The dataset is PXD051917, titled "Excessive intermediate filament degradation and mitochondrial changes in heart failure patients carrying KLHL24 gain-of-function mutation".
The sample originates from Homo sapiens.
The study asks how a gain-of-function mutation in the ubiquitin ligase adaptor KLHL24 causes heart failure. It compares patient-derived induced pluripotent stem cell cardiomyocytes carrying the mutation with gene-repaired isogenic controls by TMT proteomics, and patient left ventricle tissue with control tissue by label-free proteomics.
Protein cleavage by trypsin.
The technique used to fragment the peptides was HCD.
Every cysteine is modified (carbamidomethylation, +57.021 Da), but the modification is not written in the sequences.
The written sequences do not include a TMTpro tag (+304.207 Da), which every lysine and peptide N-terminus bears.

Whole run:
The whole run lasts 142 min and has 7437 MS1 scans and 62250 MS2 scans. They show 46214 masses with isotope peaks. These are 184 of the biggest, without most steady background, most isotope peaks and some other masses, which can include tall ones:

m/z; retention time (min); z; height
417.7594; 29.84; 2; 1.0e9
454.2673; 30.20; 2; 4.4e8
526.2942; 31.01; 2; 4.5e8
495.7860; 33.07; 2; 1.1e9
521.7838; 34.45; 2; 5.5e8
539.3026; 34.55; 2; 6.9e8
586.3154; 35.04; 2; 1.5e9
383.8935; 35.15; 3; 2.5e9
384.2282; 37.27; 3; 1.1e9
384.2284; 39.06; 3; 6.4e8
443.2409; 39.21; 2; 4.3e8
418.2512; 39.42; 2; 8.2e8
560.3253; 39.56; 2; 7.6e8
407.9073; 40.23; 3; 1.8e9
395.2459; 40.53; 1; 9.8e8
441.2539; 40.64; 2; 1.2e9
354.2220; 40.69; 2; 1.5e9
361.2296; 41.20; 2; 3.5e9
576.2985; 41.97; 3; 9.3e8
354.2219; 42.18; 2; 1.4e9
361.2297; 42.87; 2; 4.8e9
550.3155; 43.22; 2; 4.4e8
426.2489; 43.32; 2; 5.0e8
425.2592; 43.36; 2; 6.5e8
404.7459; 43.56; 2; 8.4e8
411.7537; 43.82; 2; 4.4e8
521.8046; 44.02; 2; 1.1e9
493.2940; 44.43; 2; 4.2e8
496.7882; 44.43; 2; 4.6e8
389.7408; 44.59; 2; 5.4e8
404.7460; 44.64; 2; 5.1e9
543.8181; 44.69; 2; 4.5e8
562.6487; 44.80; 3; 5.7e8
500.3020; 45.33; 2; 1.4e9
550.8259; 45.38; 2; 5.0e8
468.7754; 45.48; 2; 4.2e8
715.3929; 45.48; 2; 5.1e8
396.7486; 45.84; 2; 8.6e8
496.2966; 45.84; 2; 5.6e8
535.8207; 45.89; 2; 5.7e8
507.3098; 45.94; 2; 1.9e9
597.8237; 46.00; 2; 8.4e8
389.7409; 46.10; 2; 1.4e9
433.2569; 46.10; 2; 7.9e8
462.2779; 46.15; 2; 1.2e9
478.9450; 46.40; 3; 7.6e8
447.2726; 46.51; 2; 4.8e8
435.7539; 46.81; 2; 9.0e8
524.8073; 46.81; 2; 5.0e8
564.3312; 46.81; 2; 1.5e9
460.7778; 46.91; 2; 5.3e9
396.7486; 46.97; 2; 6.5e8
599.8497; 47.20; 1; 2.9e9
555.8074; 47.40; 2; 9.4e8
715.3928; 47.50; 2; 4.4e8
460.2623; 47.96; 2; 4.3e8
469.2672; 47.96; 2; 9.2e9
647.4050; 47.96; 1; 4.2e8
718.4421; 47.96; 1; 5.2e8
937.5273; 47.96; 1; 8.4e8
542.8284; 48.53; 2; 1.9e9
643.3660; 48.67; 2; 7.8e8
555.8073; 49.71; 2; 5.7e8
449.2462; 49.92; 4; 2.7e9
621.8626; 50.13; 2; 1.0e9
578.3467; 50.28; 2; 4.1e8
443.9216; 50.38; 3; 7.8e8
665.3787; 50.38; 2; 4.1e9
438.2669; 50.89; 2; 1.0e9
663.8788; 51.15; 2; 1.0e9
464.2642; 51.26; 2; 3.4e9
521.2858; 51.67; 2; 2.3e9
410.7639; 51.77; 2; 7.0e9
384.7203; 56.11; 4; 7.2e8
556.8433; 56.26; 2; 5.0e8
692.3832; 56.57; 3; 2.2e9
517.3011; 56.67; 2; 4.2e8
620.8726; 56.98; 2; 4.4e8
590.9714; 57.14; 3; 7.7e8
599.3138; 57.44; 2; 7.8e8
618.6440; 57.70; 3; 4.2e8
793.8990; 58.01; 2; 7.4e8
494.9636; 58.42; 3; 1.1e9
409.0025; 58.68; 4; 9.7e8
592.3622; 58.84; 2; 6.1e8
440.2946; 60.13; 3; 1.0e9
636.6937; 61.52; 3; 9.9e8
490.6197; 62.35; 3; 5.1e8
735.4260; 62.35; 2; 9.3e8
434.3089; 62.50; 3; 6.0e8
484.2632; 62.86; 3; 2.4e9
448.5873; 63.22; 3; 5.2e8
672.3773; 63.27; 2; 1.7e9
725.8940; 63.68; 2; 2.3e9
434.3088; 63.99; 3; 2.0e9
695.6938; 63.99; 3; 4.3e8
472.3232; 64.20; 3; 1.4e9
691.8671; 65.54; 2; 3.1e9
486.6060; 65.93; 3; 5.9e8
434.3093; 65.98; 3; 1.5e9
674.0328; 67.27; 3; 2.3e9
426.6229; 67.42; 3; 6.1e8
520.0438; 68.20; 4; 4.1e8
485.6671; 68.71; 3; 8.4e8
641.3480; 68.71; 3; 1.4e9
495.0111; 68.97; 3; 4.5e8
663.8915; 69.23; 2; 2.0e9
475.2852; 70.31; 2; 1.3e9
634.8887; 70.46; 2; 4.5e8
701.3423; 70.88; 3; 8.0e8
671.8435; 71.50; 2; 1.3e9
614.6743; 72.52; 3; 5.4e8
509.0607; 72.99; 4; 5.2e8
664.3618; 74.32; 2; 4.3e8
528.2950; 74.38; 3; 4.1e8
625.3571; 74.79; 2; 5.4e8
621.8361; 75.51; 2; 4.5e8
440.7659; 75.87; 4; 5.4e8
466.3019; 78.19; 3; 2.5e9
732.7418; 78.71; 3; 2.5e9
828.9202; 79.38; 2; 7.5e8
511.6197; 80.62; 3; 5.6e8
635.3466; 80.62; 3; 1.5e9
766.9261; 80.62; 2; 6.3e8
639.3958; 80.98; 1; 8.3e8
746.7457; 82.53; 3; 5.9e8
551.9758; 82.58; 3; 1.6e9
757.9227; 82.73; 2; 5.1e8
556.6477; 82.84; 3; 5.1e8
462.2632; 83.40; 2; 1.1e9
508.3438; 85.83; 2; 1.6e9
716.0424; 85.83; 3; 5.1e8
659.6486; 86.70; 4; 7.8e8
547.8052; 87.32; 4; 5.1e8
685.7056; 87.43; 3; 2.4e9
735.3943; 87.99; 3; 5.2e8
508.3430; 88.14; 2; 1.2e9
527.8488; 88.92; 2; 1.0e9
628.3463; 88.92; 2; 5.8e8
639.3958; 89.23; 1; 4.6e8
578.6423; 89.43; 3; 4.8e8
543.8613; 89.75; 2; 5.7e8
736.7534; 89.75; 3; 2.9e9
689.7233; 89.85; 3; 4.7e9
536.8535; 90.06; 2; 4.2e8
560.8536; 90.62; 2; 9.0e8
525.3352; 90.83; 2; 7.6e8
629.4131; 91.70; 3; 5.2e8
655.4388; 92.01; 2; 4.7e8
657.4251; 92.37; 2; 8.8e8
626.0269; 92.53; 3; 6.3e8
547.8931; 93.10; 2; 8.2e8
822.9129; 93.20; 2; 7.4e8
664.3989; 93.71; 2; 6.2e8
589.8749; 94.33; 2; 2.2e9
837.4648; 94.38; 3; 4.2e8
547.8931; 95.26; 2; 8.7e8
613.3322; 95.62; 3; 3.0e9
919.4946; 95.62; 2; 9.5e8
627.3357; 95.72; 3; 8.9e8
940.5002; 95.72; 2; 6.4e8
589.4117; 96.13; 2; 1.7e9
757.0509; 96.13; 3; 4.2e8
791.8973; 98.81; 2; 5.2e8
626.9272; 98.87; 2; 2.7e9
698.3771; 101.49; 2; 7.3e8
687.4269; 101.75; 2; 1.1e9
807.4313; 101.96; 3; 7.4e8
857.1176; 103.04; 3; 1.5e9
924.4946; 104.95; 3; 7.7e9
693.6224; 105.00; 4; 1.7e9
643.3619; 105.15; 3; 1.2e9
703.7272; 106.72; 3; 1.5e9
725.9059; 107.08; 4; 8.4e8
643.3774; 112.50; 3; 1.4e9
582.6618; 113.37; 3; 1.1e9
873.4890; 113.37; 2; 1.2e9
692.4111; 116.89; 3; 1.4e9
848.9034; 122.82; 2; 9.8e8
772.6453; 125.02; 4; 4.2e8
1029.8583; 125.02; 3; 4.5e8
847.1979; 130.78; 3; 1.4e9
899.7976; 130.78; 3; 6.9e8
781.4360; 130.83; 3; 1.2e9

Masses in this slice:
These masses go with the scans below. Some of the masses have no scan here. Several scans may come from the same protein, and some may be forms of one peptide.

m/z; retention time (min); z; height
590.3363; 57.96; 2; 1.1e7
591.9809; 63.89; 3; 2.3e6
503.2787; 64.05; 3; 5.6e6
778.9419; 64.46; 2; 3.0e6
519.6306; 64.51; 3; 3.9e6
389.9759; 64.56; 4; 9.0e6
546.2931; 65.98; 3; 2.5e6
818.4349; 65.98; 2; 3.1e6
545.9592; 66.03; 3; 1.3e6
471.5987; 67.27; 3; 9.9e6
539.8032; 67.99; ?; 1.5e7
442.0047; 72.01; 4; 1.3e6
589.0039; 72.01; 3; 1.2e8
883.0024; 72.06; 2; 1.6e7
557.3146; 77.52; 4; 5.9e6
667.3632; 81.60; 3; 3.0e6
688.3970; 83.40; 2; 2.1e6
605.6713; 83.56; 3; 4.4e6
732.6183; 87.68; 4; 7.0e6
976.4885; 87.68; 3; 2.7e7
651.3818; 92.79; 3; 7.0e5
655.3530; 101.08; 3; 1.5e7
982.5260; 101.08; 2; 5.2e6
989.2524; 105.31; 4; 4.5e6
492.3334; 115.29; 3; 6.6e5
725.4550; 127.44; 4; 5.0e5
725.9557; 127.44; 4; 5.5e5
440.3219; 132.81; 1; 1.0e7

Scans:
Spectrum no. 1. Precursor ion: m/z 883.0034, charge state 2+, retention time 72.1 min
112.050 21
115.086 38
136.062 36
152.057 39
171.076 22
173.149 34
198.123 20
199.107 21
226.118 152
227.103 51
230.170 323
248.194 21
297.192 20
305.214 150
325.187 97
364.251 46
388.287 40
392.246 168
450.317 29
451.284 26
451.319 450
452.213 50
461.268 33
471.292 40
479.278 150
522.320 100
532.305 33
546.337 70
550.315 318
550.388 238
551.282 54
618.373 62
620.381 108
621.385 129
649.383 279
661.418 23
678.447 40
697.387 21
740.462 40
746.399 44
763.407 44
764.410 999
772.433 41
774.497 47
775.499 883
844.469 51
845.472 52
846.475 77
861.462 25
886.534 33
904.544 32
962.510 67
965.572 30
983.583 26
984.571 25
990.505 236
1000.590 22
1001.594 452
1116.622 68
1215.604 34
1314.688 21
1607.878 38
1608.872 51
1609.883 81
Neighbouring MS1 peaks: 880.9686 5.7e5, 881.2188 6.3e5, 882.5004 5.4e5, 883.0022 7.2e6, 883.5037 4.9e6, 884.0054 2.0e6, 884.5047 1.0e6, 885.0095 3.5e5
Suggested sequence: SSAVDPEPQVK 0.99
Ions assigned:
764.410,b5
775.499,y4
1001.594,y6
451.319,y1
550.315,b3
649.383,b4
550.388,y2
990.505,b7
392.246,b1
226.118,int(PQ)
479.278,b2
305.214,intact tag
621.385,a4
522.320,a3
325.187,int(PQV)
1116.622,y7
962.510,a7
551.282,int(PEPQV)
227.103,int(PE)
452.213,int(PEPQ)
364.251,a1
746.399,b5-H2O
678.447,y3
532.305,b3-H2O
461.268,b2-H2O
886.534,y5-H2O
904.544,y5
983.583,y6-H2O
451.284,a2
861.462,b6
984.571,y6-NH3
661.418,y3-NH3
199.107,int(PE-CO)
1314.688,b10
198.123,int(PQ-CO)

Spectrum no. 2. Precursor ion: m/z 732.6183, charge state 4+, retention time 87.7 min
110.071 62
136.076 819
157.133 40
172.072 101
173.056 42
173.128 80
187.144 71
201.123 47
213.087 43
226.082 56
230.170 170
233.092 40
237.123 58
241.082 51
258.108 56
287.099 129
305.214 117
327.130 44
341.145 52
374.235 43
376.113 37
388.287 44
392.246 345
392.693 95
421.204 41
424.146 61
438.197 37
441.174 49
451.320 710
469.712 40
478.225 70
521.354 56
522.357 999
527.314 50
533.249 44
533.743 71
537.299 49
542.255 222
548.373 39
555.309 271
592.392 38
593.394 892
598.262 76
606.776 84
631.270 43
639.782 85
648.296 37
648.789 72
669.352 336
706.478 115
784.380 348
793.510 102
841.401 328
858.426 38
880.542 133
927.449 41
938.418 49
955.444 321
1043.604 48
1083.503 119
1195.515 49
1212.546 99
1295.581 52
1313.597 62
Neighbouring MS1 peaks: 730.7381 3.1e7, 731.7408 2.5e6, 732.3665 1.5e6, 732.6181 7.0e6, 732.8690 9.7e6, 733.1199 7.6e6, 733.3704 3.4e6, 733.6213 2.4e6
Suggested sequence: SYNDGNQETLNGDATYSSLAAK 0.99
Ions assigned:
522.357,y2
593.394,y3
136.076,Y immonium
451.320,y1
784.380,b4
392.246,b1
669.352,b3
841.401,b5
955.444,b6
555.309,b2
880.542,y6
287.099,int(NDG)
1083.503,b7
305.214,intact tag
706.478,y4
793.510,y5
172.072,int(GN)
1212.546,b8
173.128,int(SL-CO)
1313.597,b9
258.108,int(QE)
1295.581,b9-H2O
527.314,a2
537.299,b2-H2O
938.418,b6-NH3
1195.515,b8-NH3
1043.604,y7
201.123,int(SL)
173.056,int(DG)
927.449,a6

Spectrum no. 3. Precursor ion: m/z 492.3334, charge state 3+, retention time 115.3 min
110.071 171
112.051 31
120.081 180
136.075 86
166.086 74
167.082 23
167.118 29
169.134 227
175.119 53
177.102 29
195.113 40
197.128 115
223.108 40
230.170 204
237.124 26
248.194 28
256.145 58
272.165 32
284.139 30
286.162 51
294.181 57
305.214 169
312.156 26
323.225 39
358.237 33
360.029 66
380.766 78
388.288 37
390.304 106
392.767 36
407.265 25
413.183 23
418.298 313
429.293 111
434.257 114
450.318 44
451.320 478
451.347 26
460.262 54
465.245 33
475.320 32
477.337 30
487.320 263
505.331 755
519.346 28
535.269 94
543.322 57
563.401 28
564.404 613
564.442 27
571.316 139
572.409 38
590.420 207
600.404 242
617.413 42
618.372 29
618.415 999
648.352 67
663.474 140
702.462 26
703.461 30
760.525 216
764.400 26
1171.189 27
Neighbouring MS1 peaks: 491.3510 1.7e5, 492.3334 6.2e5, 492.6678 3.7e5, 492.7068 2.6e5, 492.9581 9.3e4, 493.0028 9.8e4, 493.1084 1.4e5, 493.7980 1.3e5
Suggested sequence: ISLPPVLK 0.99
Ions assigned:
618.415,b3
505.331,b2
564.404,y2
451.320,y1
418.298,b1
487.320,b2-H2O
600.404,b3-H2O
169.134,int(PV-CO)
760.525,y4
590.420,a3
305.214,intact tag
663.474,y3
197.128,int(PV)
429.293,y5^2
390.304,a1
380.766,y4^2
294.181,int(PPV)
195.113,int(PP)
477.337,a2
167.118,int(PP-CO)
407.265,int(LPPV)

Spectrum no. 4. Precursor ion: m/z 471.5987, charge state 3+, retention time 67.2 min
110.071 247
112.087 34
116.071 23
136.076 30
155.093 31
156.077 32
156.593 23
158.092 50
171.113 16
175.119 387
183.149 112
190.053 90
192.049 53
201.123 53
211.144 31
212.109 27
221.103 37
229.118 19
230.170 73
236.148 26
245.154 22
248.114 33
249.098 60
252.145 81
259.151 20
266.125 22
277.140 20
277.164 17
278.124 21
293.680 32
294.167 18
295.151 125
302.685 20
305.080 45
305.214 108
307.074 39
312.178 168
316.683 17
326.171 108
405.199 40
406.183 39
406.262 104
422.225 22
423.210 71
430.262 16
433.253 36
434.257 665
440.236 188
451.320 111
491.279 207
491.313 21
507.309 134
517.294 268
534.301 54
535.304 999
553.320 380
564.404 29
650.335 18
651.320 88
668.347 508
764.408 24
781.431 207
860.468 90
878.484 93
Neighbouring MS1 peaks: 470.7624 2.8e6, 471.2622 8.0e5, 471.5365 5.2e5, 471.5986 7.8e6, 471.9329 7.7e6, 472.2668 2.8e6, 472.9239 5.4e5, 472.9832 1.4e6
Suggested sequence: ETPLDLQHR 0.99
Ions assigned:
535.304,b2
434.257,b1
668.347,y5
175.119,y1
553.320,y4
517.294,b2-H2O
110.071,H immonium
781.431,y6
440.236,y3
312.178,y2
507.309,a2
295.151,y2-NH3
183.149,int(PL-CO)
305.214,intact tag
326.171,int(PLD)
406.262,a1
878.484,y7
860.468,b5
651.320,y5-NH3
423.210,y3-NH3
201.123,int(LD-CO)
158.092,y1-NH3
112.087,R-NH3 immonium
211.144,int(PL)
212.109,y3-NH3^2
764.408,y6-NH3
156.593,y2^2
422.225,y3-H2O
266.125,int(QH)
229.118,int(LD)
294.167,y2-H2O
650.335,y5-H2O
277.164,y4^2

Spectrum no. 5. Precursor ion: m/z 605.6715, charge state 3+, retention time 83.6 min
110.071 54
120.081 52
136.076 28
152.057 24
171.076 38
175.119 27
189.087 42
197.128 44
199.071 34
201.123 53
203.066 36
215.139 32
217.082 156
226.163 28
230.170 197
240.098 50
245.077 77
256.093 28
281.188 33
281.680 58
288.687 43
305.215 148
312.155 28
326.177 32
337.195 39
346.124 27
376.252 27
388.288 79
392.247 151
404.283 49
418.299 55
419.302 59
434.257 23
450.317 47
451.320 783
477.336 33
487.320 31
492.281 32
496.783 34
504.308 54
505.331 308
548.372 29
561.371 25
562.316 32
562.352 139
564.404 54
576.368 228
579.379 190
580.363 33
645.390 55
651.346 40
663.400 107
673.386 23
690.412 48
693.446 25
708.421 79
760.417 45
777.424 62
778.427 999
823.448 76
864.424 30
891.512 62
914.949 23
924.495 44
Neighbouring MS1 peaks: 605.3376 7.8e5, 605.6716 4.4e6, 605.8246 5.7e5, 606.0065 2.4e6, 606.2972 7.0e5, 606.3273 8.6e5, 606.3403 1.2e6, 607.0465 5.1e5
Suggested sequence: SLASDITDEQK 0.99
Ions assigned:
778.427,b5
451.320,y1
505.331,b2
576.368,b3
579.379,y2
217.082,int(TD)
392.247,b1
305.215,intact tag
562.352,y2-NH3
663.400,b4
708.421,y3
245.077,int(DE)
823.448,y4
891.512,b6
281.680,y2-NH3^2
645.390,b4-H2O
690.412,y3-H2O
760.417,b5-H2O
197.128,int(IT-H2O)
924.495,y5
189.087,int(TD-CO)
203.066,int(SD)
199.071,int(TD-H2O)
477.336,a2
215.139,int(IT)
487.320,b2-H2O
548.372,a3
226.163,y1^2
346.124,int(TDE)
561.371,y2-H2O

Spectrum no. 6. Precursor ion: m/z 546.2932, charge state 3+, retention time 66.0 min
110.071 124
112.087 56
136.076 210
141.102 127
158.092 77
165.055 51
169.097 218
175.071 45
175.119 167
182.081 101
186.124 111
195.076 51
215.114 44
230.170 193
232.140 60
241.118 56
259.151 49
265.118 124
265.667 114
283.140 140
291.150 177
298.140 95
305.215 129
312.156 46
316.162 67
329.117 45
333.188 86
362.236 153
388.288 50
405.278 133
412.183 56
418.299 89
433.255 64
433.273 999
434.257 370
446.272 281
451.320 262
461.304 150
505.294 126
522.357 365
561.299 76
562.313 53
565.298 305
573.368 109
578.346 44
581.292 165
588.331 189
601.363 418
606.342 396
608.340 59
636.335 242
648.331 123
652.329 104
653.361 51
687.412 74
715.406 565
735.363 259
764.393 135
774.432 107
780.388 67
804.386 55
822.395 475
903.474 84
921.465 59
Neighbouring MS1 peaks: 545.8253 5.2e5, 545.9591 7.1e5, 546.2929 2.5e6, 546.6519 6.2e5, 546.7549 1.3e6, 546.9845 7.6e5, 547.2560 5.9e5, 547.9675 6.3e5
Suggested sequence: GAPANVSSSDLTGR as its M+1 isotope 0.99
Ions assigned:
433.273,b2
715.406,b5
822.395,y8
601.363,b4
446.272,y4
735.363,y7
169.097,int(AP)
175.119,y1
362.236,b1
283.140,int(PAN)
405.278,a2
305.215,intact tag
141.102,int(AP-CO)
648.331,y6
573.368,a4
333.188,y3
158.092,y1-NH3
561.299,y5
687.412,a5
316.162,y3-NH3
232.140,y2
921.465,y9
112.087,R-NH3 immonium
804.386,y8-H2O
175.071,int(SS)
215.114,y2-NH3

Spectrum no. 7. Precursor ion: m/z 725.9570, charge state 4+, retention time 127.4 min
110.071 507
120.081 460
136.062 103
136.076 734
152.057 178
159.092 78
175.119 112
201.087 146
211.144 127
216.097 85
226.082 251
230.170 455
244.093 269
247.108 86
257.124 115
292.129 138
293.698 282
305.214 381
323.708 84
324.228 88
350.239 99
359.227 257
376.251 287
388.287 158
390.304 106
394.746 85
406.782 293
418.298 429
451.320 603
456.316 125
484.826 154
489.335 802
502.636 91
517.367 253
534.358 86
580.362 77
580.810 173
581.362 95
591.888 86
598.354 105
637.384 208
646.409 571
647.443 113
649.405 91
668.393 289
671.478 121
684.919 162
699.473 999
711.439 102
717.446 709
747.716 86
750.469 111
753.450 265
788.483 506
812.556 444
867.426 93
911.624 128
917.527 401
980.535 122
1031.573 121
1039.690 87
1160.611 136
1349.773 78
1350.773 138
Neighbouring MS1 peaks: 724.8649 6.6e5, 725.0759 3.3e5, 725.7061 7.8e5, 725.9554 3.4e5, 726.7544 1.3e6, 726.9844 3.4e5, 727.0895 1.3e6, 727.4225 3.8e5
Suggested sequence: ALPLIVGAQLIHADKLGEK as its M+2 isotope 0.99
Ions assigned:
699.473,b4
489.335,b2
451.320,y1
110.071,H immonium
812.556,b5
305.214,intact tag
376.251,b1
753.450,y8^2
637.384,y3
684.919,y7^2
911.624,b6
671.478,a4
257.124,int(GAQ)
750.469,y4
581.362,y2 iso1
649.405,y6^2
502.636,y8^3
324.228,int(LPL)
1039.690,b8
591.888,y5^2
580.362,y2

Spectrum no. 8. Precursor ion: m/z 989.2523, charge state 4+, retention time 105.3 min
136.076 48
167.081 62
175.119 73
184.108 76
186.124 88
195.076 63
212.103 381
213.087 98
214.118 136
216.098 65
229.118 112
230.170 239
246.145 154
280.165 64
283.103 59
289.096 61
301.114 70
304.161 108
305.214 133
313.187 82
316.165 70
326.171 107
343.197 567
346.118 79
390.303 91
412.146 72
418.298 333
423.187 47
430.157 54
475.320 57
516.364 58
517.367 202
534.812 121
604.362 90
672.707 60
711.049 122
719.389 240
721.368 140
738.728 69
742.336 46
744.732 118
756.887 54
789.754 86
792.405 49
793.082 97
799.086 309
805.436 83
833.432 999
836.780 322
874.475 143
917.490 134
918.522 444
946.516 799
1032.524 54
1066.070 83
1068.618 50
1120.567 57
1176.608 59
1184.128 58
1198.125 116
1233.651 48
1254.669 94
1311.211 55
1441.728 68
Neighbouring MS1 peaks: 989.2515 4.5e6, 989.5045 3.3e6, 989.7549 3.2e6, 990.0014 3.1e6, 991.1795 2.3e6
Suggested sequence: KSEDEEDAAKDTYIIECQGIGMTNPNL 0.99
Ions assigned:
343.197,y3
836.780,b14^3
799.086,b13^3
246.145,y2
874.475,b15^3
721.368,b7^2
917.490,b16^3
305.214,intact tag
711.049,b11^3
534.812,b4^2
744.732,b12^3
1198.125,b13^2
229.118,y2-NH3
326.171,y3-NH3
1254.669,b14^2
1066.070,b11^2
346.118,int(CQG)
1441.728,b7
672.707,b10^3
1311.211,b15^2
756.887,b8^2
1032.524,b19^3
1068.618,b4
792.405,b9^2
136.076,Y immonium

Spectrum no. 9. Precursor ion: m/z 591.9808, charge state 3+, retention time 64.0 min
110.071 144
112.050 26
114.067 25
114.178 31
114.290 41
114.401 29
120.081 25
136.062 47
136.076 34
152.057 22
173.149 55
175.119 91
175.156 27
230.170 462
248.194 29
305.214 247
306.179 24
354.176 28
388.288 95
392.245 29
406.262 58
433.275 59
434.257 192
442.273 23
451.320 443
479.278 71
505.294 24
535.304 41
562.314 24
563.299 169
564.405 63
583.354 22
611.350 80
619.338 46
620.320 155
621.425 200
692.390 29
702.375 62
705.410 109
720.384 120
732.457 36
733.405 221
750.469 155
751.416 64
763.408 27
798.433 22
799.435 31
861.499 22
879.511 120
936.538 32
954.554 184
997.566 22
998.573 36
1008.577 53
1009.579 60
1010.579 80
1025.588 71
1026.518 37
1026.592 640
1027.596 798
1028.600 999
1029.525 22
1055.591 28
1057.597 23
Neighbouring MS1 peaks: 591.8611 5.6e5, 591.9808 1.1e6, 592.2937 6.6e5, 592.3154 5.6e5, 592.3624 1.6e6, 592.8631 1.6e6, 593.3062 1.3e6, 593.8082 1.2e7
Suggested sequence: QEGTLGDSACK 0.90
Ions assigned:
451.320,y1
305.214,intact tag
720.384,b4
611.350,y2
702.375,b4-H2O
433.275,b1
619.338,b3
692.390,a4
306.179,y2^2
562.314,b2

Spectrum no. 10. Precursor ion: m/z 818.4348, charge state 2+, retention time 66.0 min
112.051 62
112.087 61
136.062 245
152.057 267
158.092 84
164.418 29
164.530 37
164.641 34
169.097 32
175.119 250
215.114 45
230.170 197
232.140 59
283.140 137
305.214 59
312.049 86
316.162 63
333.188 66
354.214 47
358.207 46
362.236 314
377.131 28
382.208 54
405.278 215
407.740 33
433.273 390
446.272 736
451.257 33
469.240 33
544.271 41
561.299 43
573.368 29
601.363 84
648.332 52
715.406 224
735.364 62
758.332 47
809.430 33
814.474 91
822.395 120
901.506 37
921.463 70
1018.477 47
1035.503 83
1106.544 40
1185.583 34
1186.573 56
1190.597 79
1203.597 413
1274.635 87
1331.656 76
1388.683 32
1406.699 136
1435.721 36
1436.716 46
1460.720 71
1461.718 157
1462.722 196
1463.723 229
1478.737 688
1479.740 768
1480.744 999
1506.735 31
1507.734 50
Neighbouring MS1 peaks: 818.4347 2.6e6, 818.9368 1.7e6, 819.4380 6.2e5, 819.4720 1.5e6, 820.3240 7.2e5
Suggested sequence: GAPANVSSSDLTGR 0.99
Ions assigned:
446.272,y4
1203.597,y12
433.273,b2
362.236,b1
175.119,y1
715.406,b5
405.278,a2
283.140,int(PAN)
822.395,y8
814.474,b6
1274.635,y13
158.092,y1-NH3
601.363,b4
1035.503,y10
1190.597,b10
921.463,y9
333.188,y3
316.162,y3-NH3
735.364,y7
112.087,R-NH3 immonium
305.214,intact tag
232.140,y2
1186.573,y12-NH3
382.208,int(PANV)
648.332,y6
1018.477,y10-NH3
215.114,y2-NH3
561.299,y5
544.271,y5-NH3
1106.544,y11
901.506,b7
1185.583,y12-H2O
809.430,prec-H2O^2
469.240,int(PANVS)
169.097,int(AP)
573.368,a4
377.131,int(SSSD)

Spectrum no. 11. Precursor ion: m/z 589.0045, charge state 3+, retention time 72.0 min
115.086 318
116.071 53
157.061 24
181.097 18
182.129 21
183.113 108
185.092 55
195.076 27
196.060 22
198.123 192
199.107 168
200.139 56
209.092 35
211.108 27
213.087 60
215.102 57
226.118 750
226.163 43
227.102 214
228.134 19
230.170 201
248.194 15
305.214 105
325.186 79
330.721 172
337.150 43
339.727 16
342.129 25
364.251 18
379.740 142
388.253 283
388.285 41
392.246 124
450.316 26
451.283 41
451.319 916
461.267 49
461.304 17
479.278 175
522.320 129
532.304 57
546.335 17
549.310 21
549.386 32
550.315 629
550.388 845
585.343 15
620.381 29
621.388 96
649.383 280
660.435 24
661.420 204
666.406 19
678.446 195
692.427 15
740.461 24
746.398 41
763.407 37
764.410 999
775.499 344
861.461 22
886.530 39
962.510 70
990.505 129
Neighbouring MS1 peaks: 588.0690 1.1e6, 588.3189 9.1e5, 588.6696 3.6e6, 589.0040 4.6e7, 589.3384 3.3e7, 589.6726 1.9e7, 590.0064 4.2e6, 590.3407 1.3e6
The same neutral mass as scan 1, in a different charge state and at about the same time. Recurring here: scan 1's b4, b5, b6, b7, y1, y2, y3 and y4.
Suggested sequence: SSAVDPEPQVK 0.99
Ions assigned:
764.410,b5
451.319,y1
550.388,y2
226.118,int(PQ)
550.315,b3
775.499,y4
388.253,y4^2
649.383,b4
227.102,int(PE)
661.420,y3-NH3
678.446,y3
198.123,int(PQ-CO)
479.278,b2
199.107,int(PE-CO)
379.740,y4-NH3^2
990.505,b7
522.320,a3
392.246,b1
305.214,intact tag
621.388,a4
325.186,int(PQV)
962.510,a7
213.087,int(DP)
532.304,b3-H2O
215.102,int(VD)
200.139,int(QV-CO)
185.092,int(DP-CO)
461.267,b2-H2O
226.163,y1^2
451.283,a2
746.398,b5-H2O
886.530,y5-H2O
209.092,int(PE-H2O)
342.129,int(DPE)
660.435,y3-H2O
861.461,b6
228.134,int(QV)
364.251,a1
339.727,y3^2

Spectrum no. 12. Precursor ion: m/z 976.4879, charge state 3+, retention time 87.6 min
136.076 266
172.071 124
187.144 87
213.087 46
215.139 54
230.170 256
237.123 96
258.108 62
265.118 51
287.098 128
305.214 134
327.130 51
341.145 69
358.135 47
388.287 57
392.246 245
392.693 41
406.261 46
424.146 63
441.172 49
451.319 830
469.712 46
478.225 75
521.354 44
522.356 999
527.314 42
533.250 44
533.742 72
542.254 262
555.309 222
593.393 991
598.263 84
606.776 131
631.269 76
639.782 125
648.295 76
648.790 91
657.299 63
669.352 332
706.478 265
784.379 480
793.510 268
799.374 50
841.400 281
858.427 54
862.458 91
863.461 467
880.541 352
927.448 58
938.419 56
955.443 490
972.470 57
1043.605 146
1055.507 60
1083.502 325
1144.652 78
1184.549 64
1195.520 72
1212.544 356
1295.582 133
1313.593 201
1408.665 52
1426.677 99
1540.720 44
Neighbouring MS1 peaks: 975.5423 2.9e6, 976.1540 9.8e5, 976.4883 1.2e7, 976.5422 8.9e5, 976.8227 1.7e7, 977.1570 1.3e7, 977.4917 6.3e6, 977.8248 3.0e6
Same neutral mass as scan 2, in a different charge state and at about the same time. Recurring here: scan 2's b9, y1, y2, y3, y4, y5, y6 and y7.
Suggested sequence: SYNDGNQETLNGDATYSSLAAK 0.99
Ions assigned:
522.356,y2
593.393,y3
451.319,y1
955.443,b6
784.379,b4
1212.544,b8
880.541,y6
669.352,b3
1083.502,b7
841.400,b5
793.510,y5
136.076,Y immonium
706.478,y4
392.246,b1
555.309,b2
1313.593,b9
1043.605,y7
305.214,intact tag
1295.582,b9-H2O
287.098,int(NDG)
172.071,int(GN)
1426.677,b10
237.123,int(TY-CO)
187.144,int(TL-CO)
1144.652,y8
1195.520,b8-NH3
1184.549,a8
258.108,int(QE)
1055.507,a7
927.448,a6
938.419,b6-NH3
215.139,int(TL)
1408.665,b10-H2O
265.118,int(TY)
358.135,int(NGDA)
1540.720,b11
527.314,a2

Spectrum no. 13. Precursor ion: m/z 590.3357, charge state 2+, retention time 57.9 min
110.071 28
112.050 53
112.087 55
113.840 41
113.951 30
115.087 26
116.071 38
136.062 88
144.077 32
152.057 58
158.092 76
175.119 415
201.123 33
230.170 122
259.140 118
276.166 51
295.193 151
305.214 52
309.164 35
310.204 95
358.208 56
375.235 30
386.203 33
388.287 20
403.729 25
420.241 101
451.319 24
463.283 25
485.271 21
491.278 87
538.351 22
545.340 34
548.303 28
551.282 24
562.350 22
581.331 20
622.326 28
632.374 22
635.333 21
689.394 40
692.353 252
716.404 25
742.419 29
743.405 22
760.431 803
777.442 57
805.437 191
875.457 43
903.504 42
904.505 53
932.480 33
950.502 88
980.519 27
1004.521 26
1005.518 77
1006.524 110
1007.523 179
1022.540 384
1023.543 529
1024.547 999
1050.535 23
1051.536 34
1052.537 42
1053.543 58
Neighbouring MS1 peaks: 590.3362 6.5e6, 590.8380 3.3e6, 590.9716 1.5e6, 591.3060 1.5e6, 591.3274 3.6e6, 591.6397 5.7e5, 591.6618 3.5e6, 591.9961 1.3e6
Suggested sequence: DAGSGLVTR 0.99
Ions assigned:
760.431,y8
175.119,y1
692.353,b5
805.437,b6
259.140,y2-NH3
420.241,b1
491.278,b2
158.092,y1-NH3
777.442,a6
358.208,y3-NH3
112.087,R-NH3 immonium
904.505,b7
305.214,intact tag
276.166,y2
689.394,y7
545.340,y5
375.235,y3
742.419,y8-H2O
548.303,b3
463.283,a2
743.405,y8-NH3
632.374,y6
635.333,b4
581.331,prec-H2O^2

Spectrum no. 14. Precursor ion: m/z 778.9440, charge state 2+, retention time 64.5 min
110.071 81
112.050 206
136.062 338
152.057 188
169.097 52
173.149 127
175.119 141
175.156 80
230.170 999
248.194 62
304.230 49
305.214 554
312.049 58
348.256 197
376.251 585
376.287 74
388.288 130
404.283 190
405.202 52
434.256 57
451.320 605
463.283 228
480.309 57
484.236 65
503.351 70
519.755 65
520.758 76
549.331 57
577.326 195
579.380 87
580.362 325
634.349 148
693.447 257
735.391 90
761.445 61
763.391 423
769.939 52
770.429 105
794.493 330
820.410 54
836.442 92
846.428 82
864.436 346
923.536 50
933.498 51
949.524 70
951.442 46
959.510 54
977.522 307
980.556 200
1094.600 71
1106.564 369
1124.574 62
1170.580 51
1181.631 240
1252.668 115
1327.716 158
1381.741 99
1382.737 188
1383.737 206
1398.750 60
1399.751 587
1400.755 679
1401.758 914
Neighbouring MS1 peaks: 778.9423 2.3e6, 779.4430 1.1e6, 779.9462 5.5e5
Suggested sequence: ASNGETLEK 0.99
Ions assigned:
451.320,y1
376.251,b1
305.214,intact tag
763.391,b5
1106.564,b8
864.436,b6
794.493,y4
580.362,y2
977.522,b7
693.447,y3
1181.631,y8
463.283,b2
980.556,y6
348.256,a1
577.326,b3
634.349,b4
770.429,prec-NH3^2
836.442,a6
735.391,a5
846.428,b6-H2O
1094.600,y7
949.524,a7
549.331,a3
959.510,b7-H2O
769.939,prec-H2O^2
923.536,y5

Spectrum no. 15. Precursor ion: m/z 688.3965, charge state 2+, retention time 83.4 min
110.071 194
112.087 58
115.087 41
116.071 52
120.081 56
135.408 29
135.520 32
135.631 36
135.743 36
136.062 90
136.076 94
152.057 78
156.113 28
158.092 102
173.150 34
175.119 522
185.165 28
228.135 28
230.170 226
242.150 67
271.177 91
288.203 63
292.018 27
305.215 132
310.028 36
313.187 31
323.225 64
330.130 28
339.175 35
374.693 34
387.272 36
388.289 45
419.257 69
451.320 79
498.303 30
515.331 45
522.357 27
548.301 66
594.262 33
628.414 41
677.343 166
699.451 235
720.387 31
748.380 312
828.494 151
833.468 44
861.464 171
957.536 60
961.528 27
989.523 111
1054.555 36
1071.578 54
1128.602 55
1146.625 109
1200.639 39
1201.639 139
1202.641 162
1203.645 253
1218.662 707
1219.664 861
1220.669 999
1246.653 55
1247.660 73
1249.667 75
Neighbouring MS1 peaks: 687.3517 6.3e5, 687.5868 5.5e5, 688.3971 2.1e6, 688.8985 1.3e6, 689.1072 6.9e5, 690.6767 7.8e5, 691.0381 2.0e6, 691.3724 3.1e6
Suggested sequence: NEEALQVLR 0.99
Ions assigned:
175.119,y1
748.380,b4
699.451,y6
861.464,b5
677.343,b3
828.494,y7
305.215,intact tag
989.523,b6
158.092,y1-NH3
271.177,y2-NH3
419.257,b1
548.301,b2
288.203,y2
957.536,y8
112.087,R-NH3 immonium
515.331,y4
833.468,a5
628.414,y5
387.272,y3
313.187,int(ALQ)
720.387,a4
498.303,y4-NH3
330.130,int(EEA)
961.528,a6

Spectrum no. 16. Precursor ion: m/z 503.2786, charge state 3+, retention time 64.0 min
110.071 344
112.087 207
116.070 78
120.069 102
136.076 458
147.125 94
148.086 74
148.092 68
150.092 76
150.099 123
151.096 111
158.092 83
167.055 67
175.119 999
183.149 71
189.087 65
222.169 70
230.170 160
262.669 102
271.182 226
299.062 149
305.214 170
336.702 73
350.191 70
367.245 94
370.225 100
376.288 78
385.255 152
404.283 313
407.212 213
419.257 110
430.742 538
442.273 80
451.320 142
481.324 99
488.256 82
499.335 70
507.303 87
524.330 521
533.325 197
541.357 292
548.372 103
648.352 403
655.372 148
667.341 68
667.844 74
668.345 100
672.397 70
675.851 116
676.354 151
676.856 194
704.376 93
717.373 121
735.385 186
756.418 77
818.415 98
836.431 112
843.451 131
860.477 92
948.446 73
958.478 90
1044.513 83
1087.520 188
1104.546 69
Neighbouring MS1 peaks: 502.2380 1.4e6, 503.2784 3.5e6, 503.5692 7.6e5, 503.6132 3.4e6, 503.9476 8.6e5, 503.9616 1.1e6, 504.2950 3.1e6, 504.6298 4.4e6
Suggested sequence: VEDSTMPIRR 0.99
Ions assigned:
175.119,y1
430.742,y7^2
524.330,y4-NH3
648.352,b3
404.283,b1
541.357,y4
271.182,y4^2
112.087,R-NH3 immonium
533.325,b2
1087.520,y9-NH3
735.385,b4
305.214,intact tag
655.372,y5-NH3
843.451,y7-NH3
717.373,b4-H2O
836.431,b5
262.669,y4-NH3^2
818.415,b5-H2O
367.245,int(PIR)
860.477,y7
958.478,y8-NH3
158.092,y1-NH3
488.256,y8^2
376.288,a1
756.418,y6-NH3
336.702,y5^2
672.397,y5
1104.546,y9
189.087,int(ST)

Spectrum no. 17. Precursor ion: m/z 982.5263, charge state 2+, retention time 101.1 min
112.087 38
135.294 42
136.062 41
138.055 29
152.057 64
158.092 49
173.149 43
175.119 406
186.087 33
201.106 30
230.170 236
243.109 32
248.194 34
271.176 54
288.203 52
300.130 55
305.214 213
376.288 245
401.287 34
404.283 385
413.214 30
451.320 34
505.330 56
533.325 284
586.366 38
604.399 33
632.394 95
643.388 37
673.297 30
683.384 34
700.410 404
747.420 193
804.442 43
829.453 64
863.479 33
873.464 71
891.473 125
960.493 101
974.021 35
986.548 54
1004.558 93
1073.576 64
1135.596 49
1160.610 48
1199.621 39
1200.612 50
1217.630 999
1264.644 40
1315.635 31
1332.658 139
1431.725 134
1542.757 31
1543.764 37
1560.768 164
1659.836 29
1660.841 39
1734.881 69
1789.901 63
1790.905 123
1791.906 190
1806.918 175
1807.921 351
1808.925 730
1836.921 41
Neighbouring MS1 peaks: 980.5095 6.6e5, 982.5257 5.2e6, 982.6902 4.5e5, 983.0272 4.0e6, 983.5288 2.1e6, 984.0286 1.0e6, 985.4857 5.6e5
Suggested sequence: VEVDGSIMEGGGQILR 0.99
Ions assigned:
1217.630,y12
175.119,y1
700.410,y7
404.283,b1
533.325,b2
376.288,a1
305.214,intact tag
747.420,b4
1560.768,y15
1332.658,y13
1431.725,y14
891.473,b6
960.493,y9
632.394,b3
1004.558,b7
873.464,b6-H2O
1073.576,y10
829.453,y8
505.330,a2
300.130,int(GGGQ)
986.548,b7-H2O
271.176,y2-NH3
288.203,y2
1200.612,y12-NH3
1135.596,b8
158.092,y1-NH3
1160.610,y11
804.442,b5
1264.644,b9
1199.621,y12-H2O
112.087,R-NH3 immonium
586.366,y5
643.388,y6
1543.764,y15-H2O iso1
974.021,prec-NH3^2
683.384,y7-NH3
401.287,y3
604.399,a3
186.087,int(GQ)
863.479,a6
243.109,int(GGQ)
1315.635,y13-NH3
1542.757,y15-H2O

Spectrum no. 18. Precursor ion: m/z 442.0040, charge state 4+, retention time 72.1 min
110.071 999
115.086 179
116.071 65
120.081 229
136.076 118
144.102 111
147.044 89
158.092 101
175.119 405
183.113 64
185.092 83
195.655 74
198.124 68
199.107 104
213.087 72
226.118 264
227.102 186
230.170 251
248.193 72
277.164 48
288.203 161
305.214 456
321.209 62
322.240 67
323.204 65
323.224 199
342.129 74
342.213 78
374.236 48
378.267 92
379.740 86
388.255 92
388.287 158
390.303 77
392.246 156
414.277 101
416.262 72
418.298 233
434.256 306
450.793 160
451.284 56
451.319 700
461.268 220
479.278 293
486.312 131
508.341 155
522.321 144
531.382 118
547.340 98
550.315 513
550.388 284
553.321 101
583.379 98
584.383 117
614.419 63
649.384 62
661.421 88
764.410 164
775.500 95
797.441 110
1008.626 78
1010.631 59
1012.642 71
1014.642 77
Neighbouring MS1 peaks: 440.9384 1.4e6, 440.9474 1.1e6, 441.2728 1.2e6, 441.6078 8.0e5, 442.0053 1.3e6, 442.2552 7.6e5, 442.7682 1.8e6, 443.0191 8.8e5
The same neutral mass as scan 11, in a different charge state and at about the same time. The peaks in common include that scan's b2, b3, b4, b5, y1, y2, y4 and y4^2.
Suggested sequence: SSAVDPEPQVK 0.99
Ions assigned:
451.319,y1
550.315,b3
305.214,intact tag
479.278,b2
550.388,y2
461.268,b2-H2O
764.410,b5
392.246,b1
522.321,a3
775.500,y4
388.255,y4^2
661.421,y3-NH3
379.740,y4-NH3^2
342.129,int(DPE)
649.384,b4
451.284,a2

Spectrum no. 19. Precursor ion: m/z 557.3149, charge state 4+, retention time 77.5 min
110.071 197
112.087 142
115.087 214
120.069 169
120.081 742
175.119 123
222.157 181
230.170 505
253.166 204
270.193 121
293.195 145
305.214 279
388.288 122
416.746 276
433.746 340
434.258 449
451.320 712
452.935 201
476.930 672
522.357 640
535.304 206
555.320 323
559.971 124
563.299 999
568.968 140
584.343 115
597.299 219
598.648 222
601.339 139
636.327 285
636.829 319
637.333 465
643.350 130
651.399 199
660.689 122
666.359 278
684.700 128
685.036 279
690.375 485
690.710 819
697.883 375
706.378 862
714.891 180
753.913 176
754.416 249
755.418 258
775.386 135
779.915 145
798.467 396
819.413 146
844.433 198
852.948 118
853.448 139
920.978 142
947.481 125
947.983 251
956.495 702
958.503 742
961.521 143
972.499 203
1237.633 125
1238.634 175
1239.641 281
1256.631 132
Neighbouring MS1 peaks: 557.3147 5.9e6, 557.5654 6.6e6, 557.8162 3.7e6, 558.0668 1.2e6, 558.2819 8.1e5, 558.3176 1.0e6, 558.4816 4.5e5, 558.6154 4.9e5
Suggested sequence: EELRPVREDFEAK 0.99
Ions assigned:
563.299,b2
706.378,b9-NH3^2
120.081,F immonium
451.320,y1
476.930,b9^3
522.357,y2
434.258,b1
798.467,y4
697.883,y9^2
555.320,y11^3
305.214,intact tag
416.746,b4^2
597.299,int(PVRED)
535.304,a2
253.166,y2-NH3^2
651.399,y3
844.433,b11-NH3^2
714.891,b9^2
779.915,b10-NH3^2
112.087,R-NH3 immonium
568.968,b11^3
853.448,b11^2 iso1
270.193,int(LR)
852.948,b11^2
584.343,b7-NH3^2

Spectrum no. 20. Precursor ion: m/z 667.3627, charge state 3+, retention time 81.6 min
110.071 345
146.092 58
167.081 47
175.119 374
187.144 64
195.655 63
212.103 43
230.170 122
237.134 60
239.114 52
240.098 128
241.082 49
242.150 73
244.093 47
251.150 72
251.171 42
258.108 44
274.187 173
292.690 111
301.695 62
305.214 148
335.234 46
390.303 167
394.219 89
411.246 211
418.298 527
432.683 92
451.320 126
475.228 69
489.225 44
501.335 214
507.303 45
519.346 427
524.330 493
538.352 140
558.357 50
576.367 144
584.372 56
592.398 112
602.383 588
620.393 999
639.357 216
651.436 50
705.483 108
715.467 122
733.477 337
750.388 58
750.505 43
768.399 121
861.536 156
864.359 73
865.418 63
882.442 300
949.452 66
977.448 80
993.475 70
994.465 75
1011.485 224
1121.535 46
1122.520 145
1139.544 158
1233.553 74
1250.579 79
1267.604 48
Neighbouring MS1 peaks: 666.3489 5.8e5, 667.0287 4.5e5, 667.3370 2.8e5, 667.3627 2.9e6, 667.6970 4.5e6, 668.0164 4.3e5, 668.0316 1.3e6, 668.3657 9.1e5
Suggested sequence: ITTLQQENEDLHVR 0.99
Ions assigned:
620.393,b3
602.383,b3-H2O
418.298,b1
524.330,y4
519.346,b2
175.119,y1
110.071,H immonium
733.477,b4
882.442,y7
1011.485,y8
639.357,y5
501.335,b2-H2O
411.246,y3
274.187,y2
390.303,a1
1139.544,y9
861.536,b5
305.214,intact tag
1122.520,y9-NH3
240.098,int(QE-H2O)
715.467,b4-H2O
768.399,y6
592.398,a3
705.483,a4
394.219,y3-NH3
1250.579,y10-NH3
994.465,y8-NH3
242.150,int(LQ)
251.150,int(LH)
993.475,y8-H2O
865.418,y7-NH3
237.134,int(HV)
750.388,y6-H2O
1267.604,y10
244.093,int(EN)
1121.535,y9-H2O
507.303,y4-NH3
258.108,int(QE)

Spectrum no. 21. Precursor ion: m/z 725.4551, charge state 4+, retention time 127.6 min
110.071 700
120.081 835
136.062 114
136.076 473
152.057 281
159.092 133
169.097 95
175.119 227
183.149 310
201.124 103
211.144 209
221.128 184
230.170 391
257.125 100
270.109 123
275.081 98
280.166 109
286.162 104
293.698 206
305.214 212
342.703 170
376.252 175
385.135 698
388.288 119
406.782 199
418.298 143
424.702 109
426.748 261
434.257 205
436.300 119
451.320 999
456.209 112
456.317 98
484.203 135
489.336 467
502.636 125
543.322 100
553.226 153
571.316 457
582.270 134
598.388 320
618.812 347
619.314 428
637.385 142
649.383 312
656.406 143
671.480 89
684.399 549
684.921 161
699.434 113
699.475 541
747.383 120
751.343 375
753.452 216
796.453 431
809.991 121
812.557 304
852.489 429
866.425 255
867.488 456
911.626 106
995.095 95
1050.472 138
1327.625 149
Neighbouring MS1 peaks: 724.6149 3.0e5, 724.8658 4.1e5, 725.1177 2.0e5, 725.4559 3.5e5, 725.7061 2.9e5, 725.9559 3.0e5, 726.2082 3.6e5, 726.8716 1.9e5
Suggested sequence: ALPLIVGAQLIHADKLGEK 0.99
Ions assigned:
451.320,y1
110.071,H immonium
699.475,b4
489.336,b2
812.557,b5
753.452,y8^2
305.214,intact tag
376.252,b1
684.921,y7^2
637.385,y3
502.636,y8^3
809.991,y9^2
911.626,b6
257.125,int(GAQ)
671.480,a4

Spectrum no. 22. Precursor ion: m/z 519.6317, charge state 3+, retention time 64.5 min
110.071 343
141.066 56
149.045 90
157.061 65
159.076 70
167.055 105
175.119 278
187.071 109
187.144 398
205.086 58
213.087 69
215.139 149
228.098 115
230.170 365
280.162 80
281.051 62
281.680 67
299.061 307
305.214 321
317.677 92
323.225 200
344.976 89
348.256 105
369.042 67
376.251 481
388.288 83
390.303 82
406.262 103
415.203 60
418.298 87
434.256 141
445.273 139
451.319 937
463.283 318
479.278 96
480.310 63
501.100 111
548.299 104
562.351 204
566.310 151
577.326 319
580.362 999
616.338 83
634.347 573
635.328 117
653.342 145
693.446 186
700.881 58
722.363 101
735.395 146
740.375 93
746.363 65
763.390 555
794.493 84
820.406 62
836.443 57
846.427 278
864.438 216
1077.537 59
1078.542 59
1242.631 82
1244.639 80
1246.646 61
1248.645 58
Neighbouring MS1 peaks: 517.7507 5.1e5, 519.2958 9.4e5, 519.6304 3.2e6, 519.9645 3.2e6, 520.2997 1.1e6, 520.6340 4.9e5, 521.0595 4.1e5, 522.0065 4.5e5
Same neutral mass as scan 14, at another charge and at about the same time. Recurring here: scan 14's b3, b4, b5, b6, y1, y2, y3 and y4.
Suggested sequence: ASNGETLEK 0.99
Ions assigned:
580.362,y2
451.319,y1
634.347,b4
763.390,b5
376.251,b1
187.144,int(TL-CO)
305.214,intact tag
577.326,b3
463.283,b2
846.427,b6-H2O
864.438,b6
562.351,y2-H2O
693.446,y3
215.139,int(TL)
735.395,a5
445.273,b2-H2O
187.071,int(GE)
348.256,a1
794.493,y4
616.338,b4-H2O
159.076,int(GE-CO)
281.680,y2-H2O^2
746.363,b5-NH3
836.443,a6

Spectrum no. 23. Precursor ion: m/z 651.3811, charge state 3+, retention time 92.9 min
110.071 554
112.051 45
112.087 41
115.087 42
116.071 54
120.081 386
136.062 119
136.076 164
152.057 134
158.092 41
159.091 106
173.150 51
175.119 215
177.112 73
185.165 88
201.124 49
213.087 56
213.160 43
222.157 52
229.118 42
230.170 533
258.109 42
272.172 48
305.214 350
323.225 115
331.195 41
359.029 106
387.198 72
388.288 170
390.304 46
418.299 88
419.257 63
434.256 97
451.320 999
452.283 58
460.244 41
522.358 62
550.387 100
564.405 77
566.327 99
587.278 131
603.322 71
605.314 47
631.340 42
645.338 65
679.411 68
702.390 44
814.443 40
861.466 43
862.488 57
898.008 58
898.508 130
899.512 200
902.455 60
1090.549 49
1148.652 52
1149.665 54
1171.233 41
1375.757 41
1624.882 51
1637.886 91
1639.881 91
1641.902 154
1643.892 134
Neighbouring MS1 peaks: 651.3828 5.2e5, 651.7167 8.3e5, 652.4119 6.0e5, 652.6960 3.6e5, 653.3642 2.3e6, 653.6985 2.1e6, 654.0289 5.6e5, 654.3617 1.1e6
Suggested sequence: EVDRDIEQIVK 0.98
Ions assigned:
451.320,y1
305.214,intact tag
550.387,y2
566.327,y7-NH3^2
434.256,b1
645.338,b8^2
902.455,b5-NH3
452.283,y5-NH3^2
112.087,R-NH3 immonium
460.244,b5^2

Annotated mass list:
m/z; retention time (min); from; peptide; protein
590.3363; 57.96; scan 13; DAGSGLVTR; ALG1
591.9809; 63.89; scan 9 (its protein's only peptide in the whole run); QEGTLGDSACK; MAP3K4 (rests on one peptide)
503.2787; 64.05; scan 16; VEDSTMPIRR; HP1BP3
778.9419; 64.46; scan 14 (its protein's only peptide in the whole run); ASNGETLEK; MIEN1 (rests on one peptide)
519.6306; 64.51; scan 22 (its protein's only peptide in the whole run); ASNGETLEK; MIEN1 (rests on one peptide)
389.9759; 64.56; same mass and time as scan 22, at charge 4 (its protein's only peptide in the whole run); ASNGETLEK; MIEN1 (rests on one peptide)
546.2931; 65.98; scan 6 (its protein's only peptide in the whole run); GAPANVSSSDLTGR as its M+1 isotope; CSNK1E (rests on one peptide)
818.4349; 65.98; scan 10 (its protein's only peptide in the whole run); GAPANVSSSDLTGR; CSNK1E (rests on one peptide)
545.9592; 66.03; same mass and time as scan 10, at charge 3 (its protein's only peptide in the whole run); GAPANVSSSDLTGR; CSNK1E (rests on one peptide)
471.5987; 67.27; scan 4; ETPLDLQHR; ALG1
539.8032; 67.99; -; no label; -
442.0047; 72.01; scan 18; SSAVDPEPQVK; HP1BP3
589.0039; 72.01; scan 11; SSAVDPEPQVK; HP1BP3
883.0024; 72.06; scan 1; SSAVDPEPQVK; HP1BP3
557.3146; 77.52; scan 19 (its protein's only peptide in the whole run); EELRPVREDFEAK; BIN3 (rests on one peptide)
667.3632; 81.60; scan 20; ITTLQQENEDLHVR; CCDC69
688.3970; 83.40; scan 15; NEEALQVLR; CCDC69
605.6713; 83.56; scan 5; SLASDITDEQK; NQO2
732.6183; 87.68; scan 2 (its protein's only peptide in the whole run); SYNDGNQETLNGDATYSSLAAK; SORBS2 (or a close relative) (rests on one peptide)
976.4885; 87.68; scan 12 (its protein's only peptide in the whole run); SYNDGNQETLNGDATYSSLAAK; SORBS2 (or a close relative) (rests on one peptide)
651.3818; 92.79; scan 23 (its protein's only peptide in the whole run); EVDRDIEQIVK; LYSMD3 (rests on one peptide)
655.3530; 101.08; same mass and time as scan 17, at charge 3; VEVDGSIMEGGGQILR; RTCA
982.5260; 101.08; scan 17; VEVDGSIMEGGGQILR; RTCA
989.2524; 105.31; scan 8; KSEDEEDAAKDTYIIECQGIGMTNPNL; RTCA
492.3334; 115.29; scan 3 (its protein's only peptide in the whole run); ISLPPVLK; GTF2H3 (rests on one peptide)
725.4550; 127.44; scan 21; ALPLIVGAQLIHADKLGEK; HP1BP3
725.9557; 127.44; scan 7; ALPLIVGAQLIHADKLGEK as its M+2 isotope; HP1BP3
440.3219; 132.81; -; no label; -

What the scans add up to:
- Scans 1, 7, 11, 16, 18 and 21: 3 peptides of Heterochromatin protein 1-binding protein 3 (HP1BP3, Q5SSJ5). These scans cover residues 15-43 and 248-258 of its 553 residues.
- Scans 4 and 13: 2 peptides of Chitobiosyldiphosphodolichol beta-mannosyltransferase (ALG1, Q9BT22). These scans cover residues 224-232 and 264-272 of its 464 residues.
- Scans 8 and 17: 2 peptides of RNA 3'-terminal phosphate cyclase (RTCA, O00442). These scans cover residues 6-21 and 340-366 of its 366 residues.
- Scans 15 and 20: 2 peptides of Coiled-coil domain-containing protein 69 (CCDC69, A6NI79). These scans cover residues 101-109 and 216-229 of its 296 residues.